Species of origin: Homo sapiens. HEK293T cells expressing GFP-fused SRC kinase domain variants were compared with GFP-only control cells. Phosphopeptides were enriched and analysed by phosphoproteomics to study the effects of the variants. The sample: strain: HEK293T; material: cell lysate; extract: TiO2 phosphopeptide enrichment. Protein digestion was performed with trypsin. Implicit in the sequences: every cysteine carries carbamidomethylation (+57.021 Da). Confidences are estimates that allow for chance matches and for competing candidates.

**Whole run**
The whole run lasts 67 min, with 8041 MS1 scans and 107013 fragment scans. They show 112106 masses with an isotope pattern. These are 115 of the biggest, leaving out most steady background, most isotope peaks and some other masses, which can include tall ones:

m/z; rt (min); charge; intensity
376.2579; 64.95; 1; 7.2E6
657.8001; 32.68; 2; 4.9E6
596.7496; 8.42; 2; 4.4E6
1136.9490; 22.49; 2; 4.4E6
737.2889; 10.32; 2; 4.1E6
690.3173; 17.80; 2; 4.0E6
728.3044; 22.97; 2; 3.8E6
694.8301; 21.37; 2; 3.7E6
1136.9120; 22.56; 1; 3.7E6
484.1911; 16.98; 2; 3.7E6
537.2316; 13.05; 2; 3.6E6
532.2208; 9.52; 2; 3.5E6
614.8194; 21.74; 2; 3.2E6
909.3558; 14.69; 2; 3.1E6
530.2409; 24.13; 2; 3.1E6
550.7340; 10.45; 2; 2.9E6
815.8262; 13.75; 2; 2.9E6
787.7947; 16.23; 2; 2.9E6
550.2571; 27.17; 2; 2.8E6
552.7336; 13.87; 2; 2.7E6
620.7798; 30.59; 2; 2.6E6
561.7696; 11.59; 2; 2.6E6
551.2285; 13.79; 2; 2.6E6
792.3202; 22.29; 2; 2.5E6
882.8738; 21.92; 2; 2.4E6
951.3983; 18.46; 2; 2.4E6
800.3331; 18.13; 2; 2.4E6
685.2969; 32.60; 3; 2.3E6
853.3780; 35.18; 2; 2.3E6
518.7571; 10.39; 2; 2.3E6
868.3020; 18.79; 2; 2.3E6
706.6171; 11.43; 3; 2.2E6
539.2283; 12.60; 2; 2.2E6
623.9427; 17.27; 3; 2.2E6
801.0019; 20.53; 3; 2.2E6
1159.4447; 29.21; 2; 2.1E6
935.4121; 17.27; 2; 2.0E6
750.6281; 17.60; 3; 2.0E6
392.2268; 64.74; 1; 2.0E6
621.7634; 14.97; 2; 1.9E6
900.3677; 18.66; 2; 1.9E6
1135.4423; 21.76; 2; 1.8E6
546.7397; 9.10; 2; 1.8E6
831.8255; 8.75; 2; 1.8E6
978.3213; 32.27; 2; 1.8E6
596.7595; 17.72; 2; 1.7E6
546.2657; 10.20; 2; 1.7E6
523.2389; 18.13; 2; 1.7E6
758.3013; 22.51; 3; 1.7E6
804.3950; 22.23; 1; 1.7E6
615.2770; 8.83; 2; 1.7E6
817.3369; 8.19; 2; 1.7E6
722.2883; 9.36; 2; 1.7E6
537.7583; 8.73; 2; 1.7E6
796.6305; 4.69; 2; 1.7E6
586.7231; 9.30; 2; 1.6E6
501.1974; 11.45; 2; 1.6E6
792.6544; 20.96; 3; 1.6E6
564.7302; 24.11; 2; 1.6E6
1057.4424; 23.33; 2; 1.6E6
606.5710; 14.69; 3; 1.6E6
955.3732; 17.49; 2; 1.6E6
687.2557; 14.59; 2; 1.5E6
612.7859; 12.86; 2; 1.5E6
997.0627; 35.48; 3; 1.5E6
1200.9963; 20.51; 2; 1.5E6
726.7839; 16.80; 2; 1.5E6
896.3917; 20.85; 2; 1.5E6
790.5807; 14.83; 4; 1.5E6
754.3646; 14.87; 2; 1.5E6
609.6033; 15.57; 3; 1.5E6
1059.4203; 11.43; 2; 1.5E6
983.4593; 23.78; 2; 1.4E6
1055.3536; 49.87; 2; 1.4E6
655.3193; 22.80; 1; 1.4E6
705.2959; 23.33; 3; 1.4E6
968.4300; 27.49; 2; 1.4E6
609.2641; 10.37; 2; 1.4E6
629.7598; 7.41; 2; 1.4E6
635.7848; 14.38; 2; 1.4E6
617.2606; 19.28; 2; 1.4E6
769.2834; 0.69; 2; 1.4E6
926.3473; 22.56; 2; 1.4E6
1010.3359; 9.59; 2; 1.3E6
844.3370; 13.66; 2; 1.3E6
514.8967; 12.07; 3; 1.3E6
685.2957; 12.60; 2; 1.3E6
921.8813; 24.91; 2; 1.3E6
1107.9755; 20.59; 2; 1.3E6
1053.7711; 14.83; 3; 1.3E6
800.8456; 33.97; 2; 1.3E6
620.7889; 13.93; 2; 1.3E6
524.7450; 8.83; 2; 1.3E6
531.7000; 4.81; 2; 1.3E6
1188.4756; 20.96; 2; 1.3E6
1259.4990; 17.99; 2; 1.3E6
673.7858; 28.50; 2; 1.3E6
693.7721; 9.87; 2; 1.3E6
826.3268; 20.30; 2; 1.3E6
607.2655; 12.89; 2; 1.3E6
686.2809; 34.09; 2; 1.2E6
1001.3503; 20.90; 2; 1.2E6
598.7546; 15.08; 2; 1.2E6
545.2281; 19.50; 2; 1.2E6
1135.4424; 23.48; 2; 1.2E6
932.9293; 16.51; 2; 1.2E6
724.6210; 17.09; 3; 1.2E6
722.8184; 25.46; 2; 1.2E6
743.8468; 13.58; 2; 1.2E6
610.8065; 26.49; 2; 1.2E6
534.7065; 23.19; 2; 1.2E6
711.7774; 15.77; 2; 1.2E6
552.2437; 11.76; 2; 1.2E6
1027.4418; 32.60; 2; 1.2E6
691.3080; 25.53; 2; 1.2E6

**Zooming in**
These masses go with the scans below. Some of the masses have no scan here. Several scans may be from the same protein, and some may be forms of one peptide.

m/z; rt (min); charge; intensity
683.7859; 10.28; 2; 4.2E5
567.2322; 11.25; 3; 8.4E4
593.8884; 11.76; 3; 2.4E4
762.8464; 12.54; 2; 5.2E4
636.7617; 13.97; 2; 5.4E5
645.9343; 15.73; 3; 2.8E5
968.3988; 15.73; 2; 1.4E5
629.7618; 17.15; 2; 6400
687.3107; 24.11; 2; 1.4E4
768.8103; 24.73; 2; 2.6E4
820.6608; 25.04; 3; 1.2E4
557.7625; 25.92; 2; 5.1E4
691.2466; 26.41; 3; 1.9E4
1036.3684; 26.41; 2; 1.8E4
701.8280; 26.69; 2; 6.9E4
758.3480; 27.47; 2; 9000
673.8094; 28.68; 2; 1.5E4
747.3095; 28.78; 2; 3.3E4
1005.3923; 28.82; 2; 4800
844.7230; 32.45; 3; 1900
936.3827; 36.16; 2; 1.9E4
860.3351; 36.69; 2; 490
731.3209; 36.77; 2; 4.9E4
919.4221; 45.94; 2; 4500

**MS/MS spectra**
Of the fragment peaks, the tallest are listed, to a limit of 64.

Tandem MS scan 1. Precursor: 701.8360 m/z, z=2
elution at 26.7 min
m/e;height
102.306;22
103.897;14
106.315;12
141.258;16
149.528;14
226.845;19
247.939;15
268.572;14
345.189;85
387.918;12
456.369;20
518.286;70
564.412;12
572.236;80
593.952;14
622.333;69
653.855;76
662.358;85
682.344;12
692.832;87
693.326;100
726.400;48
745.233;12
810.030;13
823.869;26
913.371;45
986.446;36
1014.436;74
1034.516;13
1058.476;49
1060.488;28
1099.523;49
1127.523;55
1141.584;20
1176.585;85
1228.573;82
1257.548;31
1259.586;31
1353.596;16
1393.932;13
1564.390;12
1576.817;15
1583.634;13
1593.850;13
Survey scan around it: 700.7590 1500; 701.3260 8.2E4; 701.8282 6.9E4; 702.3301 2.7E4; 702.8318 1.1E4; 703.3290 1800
Assignment: TSRPSIY[Phospho]ELEK [probable]
From: Mitogen-activated protein kinase kinase kinase 21 (MAP3K21, Q5TCX8)
Peak annotations:
* 518.286 = y4
* 1058.476 = y8
* 345.189 = b3 +TSR
* 1014.436 = b8
* 1127.523 = b9 +L
* 986.446 = a8
* 1099.523 = a9
* 692.832 = precursor-H2O++
* 693.326 = precursor-NH3++

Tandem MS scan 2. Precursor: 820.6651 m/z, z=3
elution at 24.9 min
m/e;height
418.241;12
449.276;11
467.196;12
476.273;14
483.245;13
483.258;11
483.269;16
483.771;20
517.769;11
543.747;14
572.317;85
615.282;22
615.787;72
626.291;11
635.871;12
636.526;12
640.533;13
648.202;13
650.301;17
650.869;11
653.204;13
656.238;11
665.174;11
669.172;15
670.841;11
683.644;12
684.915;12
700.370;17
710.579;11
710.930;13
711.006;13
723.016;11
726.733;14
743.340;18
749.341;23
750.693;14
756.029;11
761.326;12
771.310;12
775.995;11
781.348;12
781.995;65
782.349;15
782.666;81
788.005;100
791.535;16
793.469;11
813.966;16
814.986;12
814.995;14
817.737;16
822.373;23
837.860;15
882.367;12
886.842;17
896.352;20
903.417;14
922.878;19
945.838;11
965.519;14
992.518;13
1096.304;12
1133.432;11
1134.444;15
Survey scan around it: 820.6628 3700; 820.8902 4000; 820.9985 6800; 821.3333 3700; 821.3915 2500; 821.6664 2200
Assignment: EHYPVSS[Phospho]PSS[Phospho]PS[Phospho]PPAQPGGVSR [uncertain]; alternatively EHYPVS[Phospho]SPSS[Phospho]PS[Phospho]PPAQPGGVSR [outside chance]; alternatively EHYPVSS[Phospho]PS[Phospho]SPS[Phospho]PPAQPGGVSR [outside chance]; alternatively EHYPVS[Phospho]SPS[Phospho]SPS[Phospho]PPAQPGGVSR [outside chance]
From: Ankyrin repeat domain-containing protein 17 (ANKRD17, O75179), if the peptide is right
Peak annotations for the leading candidate:
* 418.241 = y4
* 572.317 = y6 +PG
* 700.370 = y7 +Q
* 965.519 = y10 +PPA
* 483.258 = y10++
* 615.282 = y12++ +PS[Phospho]
* 626.291 = b5
* 517.769 = y11-H3PO4++
* 782.349 = b7-H3PO4
* 1133.432 = b10-H3PO4
* 1134.444 = b21-H2O++
* 788.005 = precursor-H3PO4+++
* 814.986 = precursor-NH3+++

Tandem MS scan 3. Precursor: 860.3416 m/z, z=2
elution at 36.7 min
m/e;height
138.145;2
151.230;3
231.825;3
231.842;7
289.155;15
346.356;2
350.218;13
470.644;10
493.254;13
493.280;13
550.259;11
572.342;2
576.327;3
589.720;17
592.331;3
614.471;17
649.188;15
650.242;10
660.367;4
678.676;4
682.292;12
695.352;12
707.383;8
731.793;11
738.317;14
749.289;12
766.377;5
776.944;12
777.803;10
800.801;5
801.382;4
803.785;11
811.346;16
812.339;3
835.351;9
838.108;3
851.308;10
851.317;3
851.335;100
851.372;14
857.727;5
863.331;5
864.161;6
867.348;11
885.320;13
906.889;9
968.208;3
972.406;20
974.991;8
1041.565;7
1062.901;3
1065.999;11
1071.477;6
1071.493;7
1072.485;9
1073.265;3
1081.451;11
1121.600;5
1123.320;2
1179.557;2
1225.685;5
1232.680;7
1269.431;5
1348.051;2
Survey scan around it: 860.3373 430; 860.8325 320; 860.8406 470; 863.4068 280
Assignment: EEFY[Phospho]VHY[Phospho]VGFNR [probable]
From: Histone acetyltransferase KAT8 (KAT8, Q9H7Z6)
Peak annotations:
* 493.254 = y4
* 592.331 = y5 +V
* 835.351 = y6 +Y[Phospho]
* 972.406 = y7 +H
* 1071.477 = y8 +V
* 649.188 = b4
* 885.320 = b6 +VH
* 811.346 = precursor-H3PO4++
* 851.335 = precursor-H2O++

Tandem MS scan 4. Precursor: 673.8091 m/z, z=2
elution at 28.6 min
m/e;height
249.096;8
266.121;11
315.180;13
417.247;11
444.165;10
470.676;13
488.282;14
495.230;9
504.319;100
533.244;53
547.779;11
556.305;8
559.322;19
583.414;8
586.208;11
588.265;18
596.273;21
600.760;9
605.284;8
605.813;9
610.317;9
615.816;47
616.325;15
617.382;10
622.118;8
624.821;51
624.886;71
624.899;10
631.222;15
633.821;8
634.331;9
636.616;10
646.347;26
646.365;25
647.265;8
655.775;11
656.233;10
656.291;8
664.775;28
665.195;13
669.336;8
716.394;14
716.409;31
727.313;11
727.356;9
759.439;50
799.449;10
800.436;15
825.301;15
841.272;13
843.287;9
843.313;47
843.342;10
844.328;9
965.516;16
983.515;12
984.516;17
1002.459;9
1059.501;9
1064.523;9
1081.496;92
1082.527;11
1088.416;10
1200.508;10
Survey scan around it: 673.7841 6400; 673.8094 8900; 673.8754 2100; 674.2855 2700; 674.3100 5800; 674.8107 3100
Assignment: HQPS[Phospho]TPDPFLK [uncertain]; alternatively HQPST[Phospho]PDPFLK [outside chance]
From: Histone-lysine N-methyltransferase 2D (KMT2D, O14686)
Peak annotations for the leading candidate:
* 504.319 = y4
* 716.394 = y6 +PD
* 1081.496 = y9 +PS[Phospho]T
* 605.284 = y10++ +Q
* 266.121 = b2 +HQ
* 631.222 = b5 +PS[Phospho]T
* 843.313 = b7 +PD
* 470.676 = b8++ +P
* 1200.508 = b10 +FL
* 600.760 = b10++
* 799.449 = y7-H2O
* 983.515 = y9-H3PO4
* 596.273 = y10-H2O++
* 249.096 = b2-NH3
* 533.244 = b5-H3PO4
* 825.301 = b7-H2O
* 495.230 = b9-H3PO4++
* 624.821 = precursor-H3PO4++

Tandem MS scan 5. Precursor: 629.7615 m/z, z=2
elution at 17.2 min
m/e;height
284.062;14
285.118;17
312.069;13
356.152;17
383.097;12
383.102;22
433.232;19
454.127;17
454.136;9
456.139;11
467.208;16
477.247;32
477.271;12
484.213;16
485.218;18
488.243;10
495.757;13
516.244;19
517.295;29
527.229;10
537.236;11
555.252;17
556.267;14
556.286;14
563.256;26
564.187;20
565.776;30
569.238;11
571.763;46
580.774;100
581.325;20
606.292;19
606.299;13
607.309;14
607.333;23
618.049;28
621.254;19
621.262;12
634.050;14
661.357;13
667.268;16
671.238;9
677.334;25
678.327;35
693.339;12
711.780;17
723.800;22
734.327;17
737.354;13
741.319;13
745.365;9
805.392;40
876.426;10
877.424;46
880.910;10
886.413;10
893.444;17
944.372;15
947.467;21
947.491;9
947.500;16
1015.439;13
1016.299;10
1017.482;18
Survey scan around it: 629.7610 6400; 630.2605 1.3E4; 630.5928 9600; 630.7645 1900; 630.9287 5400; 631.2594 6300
Assignment: S[Phospho]GSAAQAEGLCK [favoured]; alternatively SGS[Phospho]AAQAEGLCK [outside chance]
From: Dol-P-Man:Man(5)GlcNAc(2)-PP-Dol alpha-1,3-mannosyltransferase (ALG3, Q92685)
Peak annotations for the leading candidate:
* 477.247 = y4
* 606.292 = y5 +E
* 677.334 = y6 +A
* 805.392 = y7 +Q
* 876.426 = y8 +A
* 947.467 = y9 +A
* 383.097 = b4
* 454.136 = b5 +A
* 1017.482 = y10-NH3
* 285.118 = b4-H3PO4
* 356.152 = b5-H3PO4
* 484.213 = b6-H3PO4
* 564.187 = b6-H2O
* 555.252 = b7-H3PO4
* 741.319 = b9-H3PO4
* 284.062 = a3
* 580.774 = precursor-H3PO4++
* 621.254 = precursor-NH3++

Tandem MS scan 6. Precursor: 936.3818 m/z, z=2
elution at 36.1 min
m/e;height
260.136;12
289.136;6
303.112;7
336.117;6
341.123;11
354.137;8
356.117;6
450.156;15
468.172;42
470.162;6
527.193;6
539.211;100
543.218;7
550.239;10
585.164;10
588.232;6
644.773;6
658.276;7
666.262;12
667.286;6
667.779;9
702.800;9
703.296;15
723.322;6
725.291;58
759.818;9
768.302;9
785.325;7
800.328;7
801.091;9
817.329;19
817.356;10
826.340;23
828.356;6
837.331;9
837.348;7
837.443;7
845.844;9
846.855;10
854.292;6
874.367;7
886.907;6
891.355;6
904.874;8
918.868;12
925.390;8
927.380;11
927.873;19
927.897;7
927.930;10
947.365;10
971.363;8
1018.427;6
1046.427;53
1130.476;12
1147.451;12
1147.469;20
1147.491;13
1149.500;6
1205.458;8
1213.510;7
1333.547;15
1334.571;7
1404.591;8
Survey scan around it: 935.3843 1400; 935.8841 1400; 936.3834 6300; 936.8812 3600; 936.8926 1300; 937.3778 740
Assignment: AKYPDY[Phospho]EVTWANDGY [favoured]; alternatively AKY[Phospho]PDYEVTWANDGY [outside chance]
From: 14 kDa phosphohistidine phosphatase (PHPT1, Q9NRX4)
Peak annotations for the leading candidate:
* 468.172 = y4
* 539.211 = y5 +A
* 725.291 = y6 +W
* 826.340 = y7 +T
* 925.390 = y8 +V
* 947.365 = b7
* 1046.427 = b8 +V
* 1147.469 = b9 +T
* 1333.547 = b10 +W
* 667.286 = b10++
* 1404.591 = b11 +A
* 702.800 = b11++
* 759.818 = b12++ +N
* 817.329 = b13++ +D
* 845.844 = b14++ +G
* 336.117 = y3-H2O
* 450.156 = y4-H2O
* 658.276 = b10-H2O++
* 837.331 = b14-NH3++
* 1018.427 = a8
* 927.380 = precursor-H2O++
* 927.873 = precursor-NH3++
* 585.164 = internal PDY[Phospho]E
* 703.296 = b11++ iso1

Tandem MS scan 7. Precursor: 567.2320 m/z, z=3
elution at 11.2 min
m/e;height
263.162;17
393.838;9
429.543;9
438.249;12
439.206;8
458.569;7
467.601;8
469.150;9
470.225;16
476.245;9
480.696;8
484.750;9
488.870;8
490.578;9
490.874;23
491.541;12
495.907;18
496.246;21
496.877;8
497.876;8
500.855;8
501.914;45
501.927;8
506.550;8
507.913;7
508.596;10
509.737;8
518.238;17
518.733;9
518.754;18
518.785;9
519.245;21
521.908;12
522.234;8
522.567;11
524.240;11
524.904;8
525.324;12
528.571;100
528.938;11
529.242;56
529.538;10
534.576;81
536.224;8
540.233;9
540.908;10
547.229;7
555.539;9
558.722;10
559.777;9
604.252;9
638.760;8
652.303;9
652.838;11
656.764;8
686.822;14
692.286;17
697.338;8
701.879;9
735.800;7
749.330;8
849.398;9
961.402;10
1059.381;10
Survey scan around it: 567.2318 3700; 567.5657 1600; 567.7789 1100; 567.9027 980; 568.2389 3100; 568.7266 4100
Assignment: LS[Phospho]GEHSESST[Phospho]PRPR [outside chance]; alternatively LSGEHSES[Phospho]ST[Phospho]PRPR [outside chance]; alternatively LSGEHS[Phospho]ESST[Phospho]PRPR [outside chance]; alternatively LSGEHSESS[Phospho]T[Phospho]PRPR [outside chance]
From: Pogo transposable element with ZNF domain (POGZ, Q7Z3K3), if the peptide is right
Peak annotations for the leading candidate:
* 525.324 = y4
* 263.162 = y4++
* 529.538 = y13+++
* 540.233 = y9-NH3++
* 534.576 = precursor-H3PO4+++

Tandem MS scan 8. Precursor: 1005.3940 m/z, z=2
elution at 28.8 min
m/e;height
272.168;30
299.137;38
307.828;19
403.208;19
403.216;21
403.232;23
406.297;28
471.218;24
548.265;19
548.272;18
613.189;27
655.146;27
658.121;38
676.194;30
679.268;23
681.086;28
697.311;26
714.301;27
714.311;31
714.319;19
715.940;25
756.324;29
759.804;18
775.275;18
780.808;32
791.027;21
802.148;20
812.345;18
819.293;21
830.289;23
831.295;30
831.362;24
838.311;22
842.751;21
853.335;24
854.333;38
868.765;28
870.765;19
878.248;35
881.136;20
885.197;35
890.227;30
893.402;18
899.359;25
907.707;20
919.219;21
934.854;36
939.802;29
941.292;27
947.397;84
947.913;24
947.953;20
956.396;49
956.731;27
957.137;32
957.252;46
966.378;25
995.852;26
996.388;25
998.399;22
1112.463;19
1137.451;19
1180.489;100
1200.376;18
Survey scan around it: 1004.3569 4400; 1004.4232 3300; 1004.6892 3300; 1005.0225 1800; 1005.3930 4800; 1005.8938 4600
Assignment: SLNSSSSS[Phospho]PPSS[Phospho]PTMMPR [outside chance]; alternatively S[Phospho]LNSSSSSPPSS[Phospho]PTMMPR [outside chance]; alternatively SLNSSSS[Phospho]SPPSS[Phospho]PTMMPR [outside chance]; alternatively SLNSS[Phospho]SSSPPSS[Phospho]PTMMPR [outside chance]
From: Mitogen-activated protein kinase kinase kinase 21 (MAP3K21, Q5TCX8), if the peptide is right
Peak annotations for the leading candidate:
* 272.168 = y2 +PR
* 403.208 = y3 +M
* 899.359 = y7
* 1180.489 = y10 +PPS
* 830.289 = b8
* 471.218 = b5-H2O
* 956.396 = precursor-H3PO4++
* 996.388 = precursor-H2O++

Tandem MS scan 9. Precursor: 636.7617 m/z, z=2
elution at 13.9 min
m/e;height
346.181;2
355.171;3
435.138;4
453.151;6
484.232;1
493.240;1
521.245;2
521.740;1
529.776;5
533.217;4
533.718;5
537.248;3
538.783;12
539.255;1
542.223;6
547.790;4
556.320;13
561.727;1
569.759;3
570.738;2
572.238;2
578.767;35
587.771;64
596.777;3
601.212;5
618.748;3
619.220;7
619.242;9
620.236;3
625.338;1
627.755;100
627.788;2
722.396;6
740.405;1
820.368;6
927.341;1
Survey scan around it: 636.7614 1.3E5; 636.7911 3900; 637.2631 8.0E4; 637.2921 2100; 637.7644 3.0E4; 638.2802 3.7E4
Assignment: DS[Phospho]APVS[Phospho]APRGR [uncertain]
From: EZH inhibitory protein (EZHIP, Q86X51), if the peptide is right
Peak annotations:
* 556.320 = y5
* 570.738 = y10-NH3++
* 619.220 = b6-H3PO4
* 587.771 = precursor-H3PO4++
* 627.755 = precursor-H2O++

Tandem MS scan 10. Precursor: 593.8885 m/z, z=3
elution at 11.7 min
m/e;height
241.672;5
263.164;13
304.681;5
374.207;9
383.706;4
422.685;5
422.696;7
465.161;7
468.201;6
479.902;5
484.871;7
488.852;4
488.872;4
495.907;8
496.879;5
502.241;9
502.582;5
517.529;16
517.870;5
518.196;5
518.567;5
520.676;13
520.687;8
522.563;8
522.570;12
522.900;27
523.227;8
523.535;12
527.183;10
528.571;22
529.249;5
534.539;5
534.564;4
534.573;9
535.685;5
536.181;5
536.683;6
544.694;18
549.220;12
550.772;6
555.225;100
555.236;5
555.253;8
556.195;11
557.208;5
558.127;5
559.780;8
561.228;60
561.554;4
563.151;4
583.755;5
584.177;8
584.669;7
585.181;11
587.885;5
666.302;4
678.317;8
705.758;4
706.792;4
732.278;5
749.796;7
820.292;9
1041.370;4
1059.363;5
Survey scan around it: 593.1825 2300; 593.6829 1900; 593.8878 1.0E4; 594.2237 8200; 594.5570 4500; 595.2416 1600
Assignment: LSGEHSES[Phospho]S[Phospho]T[Phospho]PRPR [outside chance]; alternatively LS[Phospho]GEHSESS[Phospho]T[Phospho]PRPR [outside chance]; alternatively LS[Phospho]GEHSES[Phospho]ST[Phospho]PRPR [outside chance]; alternatively LS[Phospho]GEHS[Phospho]ESST[Phospho]PRPR [outside chance]
From: Pogo transposable element with ZNF domain (POGZ, Q7Z3K3), if the peptide is right
Peak annotations for the leading candidate:
* 263.164 = y4++
* 520.676 = y7++ +S[Phospho]S[Phospho]T[Phospho]
* 527.183 = y12+++
* 556.195 = y13+++ +S
* 304.681 = y5-H3PO4++
* 705.758 = b12-H3PO4++
* 561.228 = precursor-H3PO4+++
* 587.885 = precursor-H2O+++

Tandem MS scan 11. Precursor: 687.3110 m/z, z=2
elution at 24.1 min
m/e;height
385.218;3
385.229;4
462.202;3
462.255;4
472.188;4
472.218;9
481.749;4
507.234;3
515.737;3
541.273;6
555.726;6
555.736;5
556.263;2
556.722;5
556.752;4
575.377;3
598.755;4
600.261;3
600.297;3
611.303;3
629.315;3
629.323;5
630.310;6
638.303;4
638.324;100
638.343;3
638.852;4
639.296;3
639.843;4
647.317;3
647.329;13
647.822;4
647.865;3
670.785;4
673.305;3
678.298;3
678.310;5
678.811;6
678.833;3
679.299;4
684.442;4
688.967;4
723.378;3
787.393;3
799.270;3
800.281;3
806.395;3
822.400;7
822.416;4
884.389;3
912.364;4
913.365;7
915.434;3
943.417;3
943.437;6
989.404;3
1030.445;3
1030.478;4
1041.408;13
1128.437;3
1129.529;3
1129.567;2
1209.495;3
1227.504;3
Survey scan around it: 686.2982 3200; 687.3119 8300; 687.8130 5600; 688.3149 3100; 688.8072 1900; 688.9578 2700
Assignment: RLDS[Phospho]SCLESVK [probable]; alternatively RLDSS[Phospho]CLESVK [outside chance]
From: Denticleless protein homolog (DTL, Q9NZJ0)
Peak annotations for the leading candidate:
* 462.255 = y4
* 822.400 = y7 +SCL
* 989.404 = y8 +S[Phospho]
* 385.218 = b3 +RLD
* 912.364 = b7
* 1041.408 = b8 +E
* 1128.437 = b9 +S
* 1227.504 = b10 +V
* 541.273 = b5-H3PO4
* 943.437 = b8-H3PO4
* 472.218 = b8-H3PO4++
* 515.737 = b9-H3PO4++
* 1129.529 = b10-H3PO4
* 1209.495 = b10-H2O
* 638.324 = precursor-H3PO4++
* 678.310 = precursor-H2O++
* 678.811 = precursor-H2O++ iso1

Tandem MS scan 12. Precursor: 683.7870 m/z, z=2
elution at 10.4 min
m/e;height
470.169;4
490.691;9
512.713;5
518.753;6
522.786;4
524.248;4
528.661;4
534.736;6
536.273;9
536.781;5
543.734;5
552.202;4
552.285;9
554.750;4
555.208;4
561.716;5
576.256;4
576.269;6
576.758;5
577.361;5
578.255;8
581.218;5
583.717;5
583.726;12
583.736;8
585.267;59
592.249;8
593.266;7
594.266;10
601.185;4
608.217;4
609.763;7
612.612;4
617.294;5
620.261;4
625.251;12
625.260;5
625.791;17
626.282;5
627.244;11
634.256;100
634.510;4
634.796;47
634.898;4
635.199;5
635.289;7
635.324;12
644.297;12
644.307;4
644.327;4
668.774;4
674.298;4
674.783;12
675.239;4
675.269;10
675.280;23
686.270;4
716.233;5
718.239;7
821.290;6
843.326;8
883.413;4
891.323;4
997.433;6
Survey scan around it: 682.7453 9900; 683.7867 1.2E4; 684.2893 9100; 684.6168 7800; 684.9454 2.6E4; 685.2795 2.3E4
Assignment: LSGEHS[Phospho]ESSTPR [uncertain]; alternatively LSGEHSESST[Phospho]PR [outside chance]; alternatively LSGEHSESS[Phospho]TPR [outside chance]; alternatively LSGEHSES[Phospho]STPR [outside chance]
From: Pogo transposable element with ZNF domain (POGZ, Q7Z3K3)
Peak annotations for the leading candidate:
* 843.326 = y7
* 490.691 = y8++ +H
* 555.208 = y9++ +E
* 583.726 = y10++ +G
* 627.244 = y11++ +S
* 524.248 = b5
* 534.736 = y10-H3PO4++
* 578.255 = y11-H3PO4++
* 593.266 = b6-H3PO4
* 997.433 = b10-H3PO4
* 634.796 = precursor-H3PO4++
* 674.783 = precursor-H2O++
* 675.269 = precursor-NH3++

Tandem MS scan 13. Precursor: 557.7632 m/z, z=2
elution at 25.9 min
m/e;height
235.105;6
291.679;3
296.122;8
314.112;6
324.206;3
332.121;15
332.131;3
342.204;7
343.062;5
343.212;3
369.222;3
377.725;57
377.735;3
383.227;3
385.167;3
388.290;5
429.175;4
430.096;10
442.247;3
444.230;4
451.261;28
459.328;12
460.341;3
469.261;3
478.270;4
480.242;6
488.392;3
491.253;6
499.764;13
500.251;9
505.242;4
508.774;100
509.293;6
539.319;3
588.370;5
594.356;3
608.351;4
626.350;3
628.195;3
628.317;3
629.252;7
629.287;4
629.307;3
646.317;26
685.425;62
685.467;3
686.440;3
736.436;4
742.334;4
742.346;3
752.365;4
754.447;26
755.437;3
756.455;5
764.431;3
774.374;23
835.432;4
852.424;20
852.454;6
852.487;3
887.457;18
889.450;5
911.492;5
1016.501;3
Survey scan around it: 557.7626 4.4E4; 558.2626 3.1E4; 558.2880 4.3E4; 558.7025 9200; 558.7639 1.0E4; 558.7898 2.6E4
Assignment: DFS[Phospho]PEALKK [secure]
From: Eukaryotic translation initiation factor 3 subunit H (EIF3H, O15372)
Peak annotations:
* 388.290 = y3 +LKK
* 459.328 = y4 +A
* 588.370 = y5 +E
* 685.425 = y6 +P
* 343.212 = y6++
* 852.424 = y7 +S[Phospho]
* 500.251 = y8++ +F
* 430.096 = b3 +DFS[Phospho]
* 754.447 = y7-H3PO4
* 377.725 = y7-H3PO4++
* 451.261 = y8-H3PO4++
* 491.253 = y8-H2O++
* 332.121 = b3-H3PO4
* 429.175 = b4-H3PO4
* 629.252 = b6-H3PO4
* 742.346 = b7-H3PO4
* 235.105 = a2
* 508.774 = precursor-H3PO4++
* 539.319 = internal PEALK
Probable second peptide in the scan: VELQELNDR (2+, m/z 558.29): b3 342.204, y5 646.317, y6 774.374, y7 887.457, y8 1016.501

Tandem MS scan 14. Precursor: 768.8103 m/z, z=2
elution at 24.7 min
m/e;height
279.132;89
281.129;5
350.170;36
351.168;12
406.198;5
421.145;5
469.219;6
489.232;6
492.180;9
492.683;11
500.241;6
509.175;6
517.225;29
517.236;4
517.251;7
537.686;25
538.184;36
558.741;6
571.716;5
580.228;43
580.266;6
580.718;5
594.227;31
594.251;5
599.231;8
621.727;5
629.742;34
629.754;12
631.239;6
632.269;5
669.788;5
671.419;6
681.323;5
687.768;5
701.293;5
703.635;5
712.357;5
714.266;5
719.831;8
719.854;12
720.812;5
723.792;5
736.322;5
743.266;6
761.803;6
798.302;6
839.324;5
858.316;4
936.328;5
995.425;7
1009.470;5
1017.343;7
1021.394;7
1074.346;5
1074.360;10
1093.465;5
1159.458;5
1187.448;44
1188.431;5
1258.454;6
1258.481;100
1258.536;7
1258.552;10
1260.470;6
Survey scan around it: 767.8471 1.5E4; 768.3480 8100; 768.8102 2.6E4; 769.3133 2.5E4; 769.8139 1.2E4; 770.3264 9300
Assignment: HHNQPY[Phospho]CGIAPY [favoured]
From: U1 small nuclear ribonucleoprotein 70 kDa (SNRNP70, P08621), if the peptide is right
Peak annotations:
* 279.132 = y2 +PY
* 350.170 = y3 +A
* 517.225 = b4
* 1017.343 = b7 +PY[Phospho]C
* 509.175 = b7++
* 1074.360 = b8 +G
* 537.686 = b8++
* 1187.448 = b9 +I
* 594.227 = b9++
* 1258.481 = b10 +A
* 629.742 = b10++
* 489.232 = a4
* 719.831 = precursor-H3PO4++

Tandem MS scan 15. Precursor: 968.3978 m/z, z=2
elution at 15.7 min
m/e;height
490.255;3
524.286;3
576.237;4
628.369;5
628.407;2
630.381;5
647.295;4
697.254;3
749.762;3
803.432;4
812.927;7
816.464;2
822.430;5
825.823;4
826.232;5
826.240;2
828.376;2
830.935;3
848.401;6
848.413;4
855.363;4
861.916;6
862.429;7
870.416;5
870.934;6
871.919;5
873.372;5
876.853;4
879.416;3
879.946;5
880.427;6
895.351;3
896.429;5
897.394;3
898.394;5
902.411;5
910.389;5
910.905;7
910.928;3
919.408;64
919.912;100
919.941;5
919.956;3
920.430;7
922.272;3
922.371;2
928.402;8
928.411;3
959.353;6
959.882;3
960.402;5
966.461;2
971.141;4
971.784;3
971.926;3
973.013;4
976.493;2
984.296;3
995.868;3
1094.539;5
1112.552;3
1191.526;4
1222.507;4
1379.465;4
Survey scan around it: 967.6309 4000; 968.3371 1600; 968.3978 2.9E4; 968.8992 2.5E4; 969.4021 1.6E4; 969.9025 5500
Assignment: no reliable match

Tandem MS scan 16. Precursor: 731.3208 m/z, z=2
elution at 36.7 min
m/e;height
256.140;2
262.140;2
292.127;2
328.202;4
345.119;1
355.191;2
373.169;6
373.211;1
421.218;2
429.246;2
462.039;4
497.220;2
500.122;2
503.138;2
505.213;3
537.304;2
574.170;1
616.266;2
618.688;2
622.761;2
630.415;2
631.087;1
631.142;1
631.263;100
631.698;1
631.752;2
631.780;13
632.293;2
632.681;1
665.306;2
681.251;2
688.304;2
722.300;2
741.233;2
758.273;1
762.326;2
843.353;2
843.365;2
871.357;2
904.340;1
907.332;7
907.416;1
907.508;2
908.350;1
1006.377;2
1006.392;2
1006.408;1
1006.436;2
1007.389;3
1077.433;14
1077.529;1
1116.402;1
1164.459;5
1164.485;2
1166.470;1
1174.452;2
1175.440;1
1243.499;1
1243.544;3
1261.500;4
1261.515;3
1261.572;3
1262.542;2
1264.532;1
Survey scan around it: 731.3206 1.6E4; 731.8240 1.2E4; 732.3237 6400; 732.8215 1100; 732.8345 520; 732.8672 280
Assignment: SLPSAVY[Phospho]CIEDK [secure]
From: U4/U6.U5 tri-snRNP-associated protein 1 (SART1, O43290)
Peak annotations:
* 262.140 = y2 +DK
* 907.332 = y6
* 1006.392 = y7 +V
* 1077.433 = y8 +A
* 1164.459 = y9 +S
* 1261.515 = y10 +P
* 631.263 = y10++
* 373.169 = y3-H2O
* 1243.499 = y10-H2O
* 537.304 = b6-H2O
* 503.138 = internal VY[Phospho]C
* 574.170 = internal AVY[Phospho]C

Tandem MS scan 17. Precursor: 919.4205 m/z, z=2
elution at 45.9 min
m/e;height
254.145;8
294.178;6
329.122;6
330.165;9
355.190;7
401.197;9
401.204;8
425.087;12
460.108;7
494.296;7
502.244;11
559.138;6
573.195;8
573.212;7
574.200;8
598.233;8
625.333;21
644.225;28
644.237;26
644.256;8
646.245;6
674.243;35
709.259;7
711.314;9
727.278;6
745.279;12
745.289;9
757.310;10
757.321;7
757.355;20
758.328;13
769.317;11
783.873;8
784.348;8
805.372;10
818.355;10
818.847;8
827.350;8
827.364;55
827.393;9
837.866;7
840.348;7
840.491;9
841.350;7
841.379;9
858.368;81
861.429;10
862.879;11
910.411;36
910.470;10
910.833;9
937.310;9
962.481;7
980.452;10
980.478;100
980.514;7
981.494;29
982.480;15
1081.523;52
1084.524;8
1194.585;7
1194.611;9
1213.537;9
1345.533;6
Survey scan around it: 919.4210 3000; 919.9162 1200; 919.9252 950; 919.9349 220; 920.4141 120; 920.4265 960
Assignment: LASEY[Phospho]LTPEEMVTFK [secure]
From: U4/U6.U5 tri-snRNP-associated protein 1 (SART1, O43290)
Peak annotations:
* 294.178 = y2 +FK
* 494.296 = y4 +VT
* 625.333 = y5 +M
* 980.478 = y8 +PEE
* 1081.523 = y9 +T
* 1194.611 = y10 +L
* 827.364 = y13++ +SEY[Phospho]
* 862.879 = y14++ +A
* 401.204 = b4
* 644.237 = b5 +Y[Phospho]
* 757.321 = b6 +L
* 858.368 = b7 +T
* 962.481 = y8-H2O
* 818.355 = y13-H2O++
* 818.847 = y13-NH3++
* 254.145 = b3-H2O
* 840.348 = b7-H2O
* 910.411 = precursor-H2O++
* 573.195 = internal SEY[Phospho]L
* 841.350 = b7-H2O iso1

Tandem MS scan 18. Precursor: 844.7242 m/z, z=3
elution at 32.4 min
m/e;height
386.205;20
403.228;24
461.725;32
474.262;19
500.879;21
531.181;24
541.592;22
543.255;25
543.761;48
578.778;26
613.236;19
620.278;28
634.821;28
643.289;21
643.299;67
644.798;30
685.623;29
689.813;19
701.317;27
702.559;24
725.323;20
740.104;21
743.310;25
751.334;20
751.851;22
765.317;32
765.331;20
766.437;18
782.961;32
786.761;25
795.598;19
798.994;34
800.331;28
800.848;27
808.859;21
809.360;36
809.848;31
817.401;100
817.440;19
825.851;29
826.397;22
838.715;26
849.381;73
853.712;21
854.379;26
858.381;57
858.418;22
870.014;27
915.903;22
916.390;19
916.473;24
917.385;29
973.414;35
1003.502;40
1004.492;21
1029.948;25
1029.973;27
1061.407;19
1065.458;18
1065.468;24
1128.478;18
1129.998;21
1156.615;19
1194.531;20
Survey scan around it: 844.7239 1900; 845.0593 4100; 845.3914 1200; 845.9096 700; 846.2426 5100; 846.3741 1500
Assignment: KKPDY[Phospho]LPYAEDESVDDLAQQK [probable]
From: U4/U6.U5 tri-snRNP-associated protein 1 (SART1, O43290)
Peak annotations:
* 403.228 = y3 +QQK
* 474.262 = y4 +A
* 817.401 = y7 +DDL
* 916.473 = y8 +V
* 1003.502 = y9 +S
* 854.379 = y15++
* 461.725 = b7++
* 543.255 = b8++ +Y
* 578.778 = b9++ +A
* 643.299 = b10++ +E
* 765.331 = b12++ +DE
* 808.859 = b13++ +S
* 858.381 = b14++ +V
* 915.903 = b15++ +D
* 973.414 = b16++ +D
* 1029.948 = b17++ +L
* 1065.468 = b18++ +A
* 386.205 = y3-NH3
* 800.331 = b13-NH3++
* 849.381 = b14-H2O++
* 838.715 = precursor-H2O+++
* 809.360 = b13++ iso1

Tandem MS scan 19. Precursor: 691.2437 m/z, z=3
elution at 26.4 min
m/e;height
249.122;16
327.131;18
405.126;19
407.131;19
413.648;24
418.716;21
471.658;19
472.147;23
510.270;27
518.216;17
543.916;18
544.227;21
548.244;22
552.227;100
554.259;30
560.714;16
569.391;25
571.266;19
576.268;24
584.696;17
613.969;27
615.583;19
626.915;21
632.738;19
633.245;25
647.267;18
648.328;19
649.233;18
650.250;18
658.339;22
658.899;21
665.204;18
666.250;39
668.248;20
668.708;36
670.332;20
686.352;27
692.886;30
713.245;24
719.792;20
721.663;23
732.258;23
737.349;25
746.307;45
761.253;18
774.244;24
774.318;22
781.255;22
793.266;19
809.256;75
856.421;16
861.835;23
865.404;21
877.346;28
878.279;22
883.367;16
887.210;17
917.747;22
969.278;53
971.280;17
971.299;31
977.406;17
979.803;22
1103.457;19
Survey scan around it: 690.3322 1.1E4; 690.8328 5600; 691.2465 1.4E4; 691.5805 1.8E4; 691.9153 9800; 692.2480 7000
Assignment: GHMCYCCPEMVEY[Phospho]QK [probable]
From: Pogo transposable element with ZNF domain (POGZ, Q7Z3K3)
Peak annotations:
* 746.307 = y5
* 877.346 = y6 +M
* 1103.457 = y8 +PE
* 552.227 = y8++
* 649.233 = b5
* 809.256 = b6 +C
* 405.126 = b6++
* 969.278 = b7 +C
* 713.245 = b11++
* 781.255 = a6
* 472.147 = internal VEY[Phospho]

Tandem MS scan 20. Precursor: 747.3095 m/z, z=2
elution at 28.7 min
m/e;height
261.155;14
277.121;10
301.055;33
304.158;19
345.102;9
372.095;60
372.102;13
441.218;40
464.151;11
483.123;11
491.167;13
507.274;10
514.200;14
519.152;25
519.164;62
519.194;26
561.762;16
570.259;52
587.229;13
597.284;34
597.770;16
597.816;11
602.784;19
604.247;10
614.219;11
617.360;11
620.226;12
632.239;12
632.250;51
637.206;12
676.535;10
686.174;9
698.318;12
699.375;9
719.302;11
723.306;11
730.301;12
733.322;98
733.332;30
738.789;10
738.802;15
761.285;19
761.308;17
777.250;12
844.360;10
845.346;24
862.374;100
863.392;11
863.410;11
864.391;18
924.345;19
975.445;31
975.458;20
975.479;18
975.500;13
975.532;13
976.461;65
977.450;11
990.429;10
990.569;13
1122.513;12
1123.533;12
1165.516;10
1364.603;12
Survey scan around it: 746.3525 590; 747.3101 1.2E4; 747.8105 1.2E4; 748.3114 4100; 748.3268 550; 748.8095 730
Assignment: GY[Phospho]AFIEYEHER [secure]
From: U1 small nuclear ribonucleoprotein 70 kDa (SNRNP70, P08621)
Peak annotations:
* 304.158 = y2 +ER
* 441.218 = y3 +H
* 570.259 = y4 +E
* 733.322 = y5 +Y
* 862.374 = y6 +E
* 975.458 = y7 +I
* 1122.513 = y8 +F
* 561.762 = y8++
* 597.284 = y9++ +A
* 301.055 = b2 +GY[Phospho]
* 372.095 = b3 +A
* 519.164 = b4 +F
* 632.250 = b5 +I
* 761.285 = b6 +E
* 924.345 = b7 +Y
* 844.360 = y6-H2O
* 845.346 = y6-NH3
* 491.167 = a4
* 604.247 = a5
* 698.318 = precursor-H3PO4++
* 738.789 = precursor-NH3++

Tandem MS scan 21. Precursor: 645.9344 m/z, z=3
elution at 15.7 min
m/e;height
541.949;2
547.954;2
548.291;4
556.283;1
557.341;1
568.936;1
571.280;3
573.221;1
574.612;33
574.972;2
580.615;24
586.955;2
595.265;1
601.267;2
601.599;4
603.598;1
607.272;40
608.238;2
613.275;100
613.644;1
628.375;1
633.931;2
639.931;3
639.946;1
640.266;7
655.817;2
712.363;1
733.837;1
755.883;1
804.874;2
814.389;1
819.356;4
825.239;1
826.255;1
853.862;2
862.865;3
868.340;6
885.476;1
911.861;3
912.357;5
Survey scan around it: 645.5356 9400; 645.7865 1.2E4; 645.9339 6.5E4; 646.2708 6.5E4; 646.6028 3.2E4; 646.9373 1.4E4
Assignment: LSSLRAS[Phospho]TSKSES[Phospho]S[Phospho]QK [outside chance]; alternatively LSSLRAS[Phospho]TSKS[Phospho]ES[Phospho]SQK [outside chance]; alternatively LSSLRAS[Phospho]TSKS[Phospho]ESS[Phospho]QK [outside chance]; alternatively LSSLRASTS[Phospho]KSES[Phospho]S[Phospho]QK [outside chance]
From: Small ribosomal subunit protein eS6 (RPS6, P62753), if the peptide is right
Peak annotations for the leading candidate:
* 825.239 = y6
* 868.340 = y14++
* 911.861 = y15++ +S
* 608.238 = y15+++
* 557.341 = b5
* 628.375 = b6 +A
* 556.283 = b10++
* 819.356 = y14-H3PO4++
* 862.865 = y15-H3PO4++
* 885.476 = b9-H3PO4
* 613.275 = precursor-H3PO4+++
* 639.931 = precursor-H2O+++
* 640.266 = precursor-NH3+++
* 912.357 = y15++ iso1

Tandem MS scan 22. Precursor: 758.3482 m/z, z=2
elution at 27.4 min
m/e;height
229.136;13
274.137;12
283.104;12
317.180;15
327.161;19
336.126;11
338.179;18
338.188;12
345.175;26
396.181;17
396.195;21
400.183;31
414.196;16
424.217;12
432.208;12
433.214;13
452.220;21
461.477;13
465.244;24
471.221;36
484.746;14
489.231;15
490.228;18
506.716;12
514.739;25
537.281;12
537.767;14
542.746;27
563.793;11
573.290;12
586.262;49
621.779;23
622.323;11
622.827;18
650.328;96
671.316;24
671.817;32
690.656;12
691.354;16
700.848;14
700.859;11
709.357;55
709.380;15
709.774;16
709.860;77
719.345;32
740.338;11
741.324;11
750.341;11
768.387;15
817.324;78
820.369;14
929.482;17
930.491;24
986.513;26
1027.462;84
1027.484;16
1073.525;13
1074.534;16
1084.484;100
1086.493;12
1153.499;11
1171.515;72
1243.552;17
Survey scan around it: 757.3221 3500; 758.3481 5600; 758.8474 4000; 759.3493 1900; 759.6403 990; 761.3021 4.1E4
Assignment: SSVASGPIS[Phospho]PTNYR [secure]
From: 3'-5' exoribonuclease HELZ2 (HELZ2, Q9BYK8)
Peak annotations:
* 338.179 = y2 +YR
* 650.328 = y5 +PTN
* 817.324 = y6 +S[Phospho]
* 1027.462 = y8 +PI
* 1084.484 = y9 +G
* 542.746 = y9++
* 1171.515 = y10 +S
* 586.262 = y10++
* 621.779 = y11++ +A
* 671.316 = y12++ +V
* 274.137 = b3 +SSV
* 345.175 = b4 +A
* 432.208 = b5 +S
* 489.231 = b6 +G
* 719.345 = y6-H3PO4
* 929.482 = y8-H3PO4
* 465.244 = y8-H3PO4++
* 986.513 = y9-H3PO4
* 1153.499 = y10-H2O
* 622.323 = y12-H3PO4++
* 414.196 = b5-H2O
* 471.221 = b6-H2O
* 768.387 = b9-H3PO4
* 317.180 = a4
* 709.357 = precursor-H3PO4++
* 671.817 = y12++ iso1
* 709.860 = precursor-H3PO4++ iso1

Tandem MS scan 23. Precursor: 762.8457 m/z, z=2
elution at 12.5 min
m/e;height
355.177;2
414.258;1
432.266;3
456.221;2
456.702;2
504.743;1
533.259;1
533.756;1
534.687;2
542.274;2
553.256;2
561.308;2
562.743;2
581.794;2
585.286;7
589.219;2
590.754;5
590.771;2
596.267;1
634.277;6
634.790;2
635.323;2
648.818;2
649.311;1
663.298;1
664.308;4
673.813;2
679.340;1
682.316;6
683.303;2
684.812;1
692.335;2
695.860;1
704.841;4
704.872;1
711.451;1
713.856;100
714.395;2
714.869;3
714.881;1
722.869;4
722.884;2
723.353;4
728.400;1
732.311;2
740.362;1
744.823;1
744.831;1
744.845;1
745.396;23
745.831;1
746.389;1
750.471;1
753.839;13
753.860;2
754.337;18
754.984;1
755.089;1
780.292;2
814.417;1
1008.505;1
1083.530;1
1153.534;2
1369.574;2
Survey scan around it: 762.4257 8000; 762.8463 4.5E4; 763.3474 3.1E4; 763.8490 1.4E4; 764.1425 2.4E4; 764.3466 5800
Assignment: ASVSGPNS[Phospho]PSETRR [probable]
From: E3 ubiquitin-protein ligase Midline-1 (MID1, O15344)
Peak annotations:
* 432.266 = y3 +TRR
* 561.308 = y4 +E
* 745.396 = y6 +PS
* 456.702 = y7++ +S[Phospho]
* 590.754 = y10++ +GPN
* 634.277 = y11++ +S
* 780.292 = b8
* 414.258 = y3-H2O
* 814.417 = y7-H3PO4
* 585.286 = y11-H3PO4++
* 596.267 = b7-NH3
* 682.316 = b8-H3PO4
* 713.856 = precursor-H3PO4++
* 753.839 = precursor-H2O++
* 754.337 = precursor-NH3++

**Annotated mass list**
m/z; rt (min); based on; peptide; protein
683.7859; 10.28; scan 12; LSGEHS[Phospho]ESSTPR (site uncertain); POGZ
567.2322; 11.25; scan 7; LS[Phospho]GEHSESST[Phospho]PRPR (only a guess); POGZ, if the peptide is right
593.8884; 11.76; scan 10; LSGEHSES[Phospho]S[Phospho]T[Phospho]PRPR (only a guess); POGZ, if the peptide is right
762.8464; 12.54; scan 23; ASVSGPNS[Phospho]PSETRR; MID1
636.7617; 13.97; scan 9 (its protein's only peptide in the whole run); DS[Phospho]APVS[Phospho]APRGR (uncertain); EZHIP, if the peptide is right (rests on one peptide)
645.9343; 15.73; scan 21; LSSLRAS[Phospho]TSKSES[Phospho]S[Phospho]QK (only a guess); RPS6, if the peptide is right
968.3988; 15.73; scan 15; unknown; -
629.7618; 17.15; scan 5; S[Phospho]GSAAQAEGLCK (site uncertain); ALG3
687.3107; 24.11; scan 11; RLDS[Phospho]SCLESVK (site uncertain); DTL
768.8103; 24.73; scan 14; HHNQPY[Phospho]CGIAPY (uncertain); SNRNP70, if the peptide is right
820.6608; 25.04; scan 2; EHYPVSS[Phospho]PSS[Phospho]PS[Phospho]PPAQPGGVSR (only a guess); ANKRD17, if the peptide is right
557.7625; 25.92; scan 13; DFS[Phospho]PEALKK; EIF3H
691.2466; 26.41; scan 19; GHMCYCCPEMVEY[Phospho]QK; POGZ
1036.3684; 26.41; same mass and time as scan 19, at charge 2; GHMCYCCPEMVEY[Phospho]QK; POGZ
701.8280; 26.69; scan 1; TSRPSIY[Phospho]ELEK; MAP3K21
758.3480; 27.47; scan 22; SSVASGPIS[Phospho]PTNYR; HELZ2
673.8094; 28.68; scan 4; HQPS[Phospho]TPDPFLK (site uncertain); KMT2D
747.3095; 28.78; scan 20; GY[Phospho]AFIEYEHER; SNRNP70
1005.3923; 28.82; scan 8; SLNSSSSS[Phospho]PPSS[Phospho]PTMMPR (only a guess); MAP3K21, if the peptide is right
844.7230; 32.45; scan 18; KKPDY[Phospho]LPYAEDESVDDLAQQK; SART1
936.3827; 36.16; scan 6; AKYPDY[Phospho]EVTWANDGY (site uncertain); PHPT1
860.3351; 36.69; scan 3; EEFY[Phospho]VHY[Phospho]VGFNR; KAT8
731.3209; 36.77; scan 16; SLPSAVY[Phospho]CIEDK; SART1
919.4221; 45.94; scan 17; LASEY[Phospho]LTPEEMVTFK; SART1

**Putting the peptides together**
- Scans 12 and 19: 2 peptides of Pogo transposable element with ZNF domain (POGZ, Q7Z3K3). These scans cover residues 392-406 and 1359-1370 of its 1410 residues. Scans 7 and 10 may belong here too.
- Scans 16, 17 and 18: 3 peptides of U4/U6.U5 tri-snRNP-associated protein 1 (SART1, O43290). These scans cover residues 309-329, 386-400 and 667-678 of its 800 residues.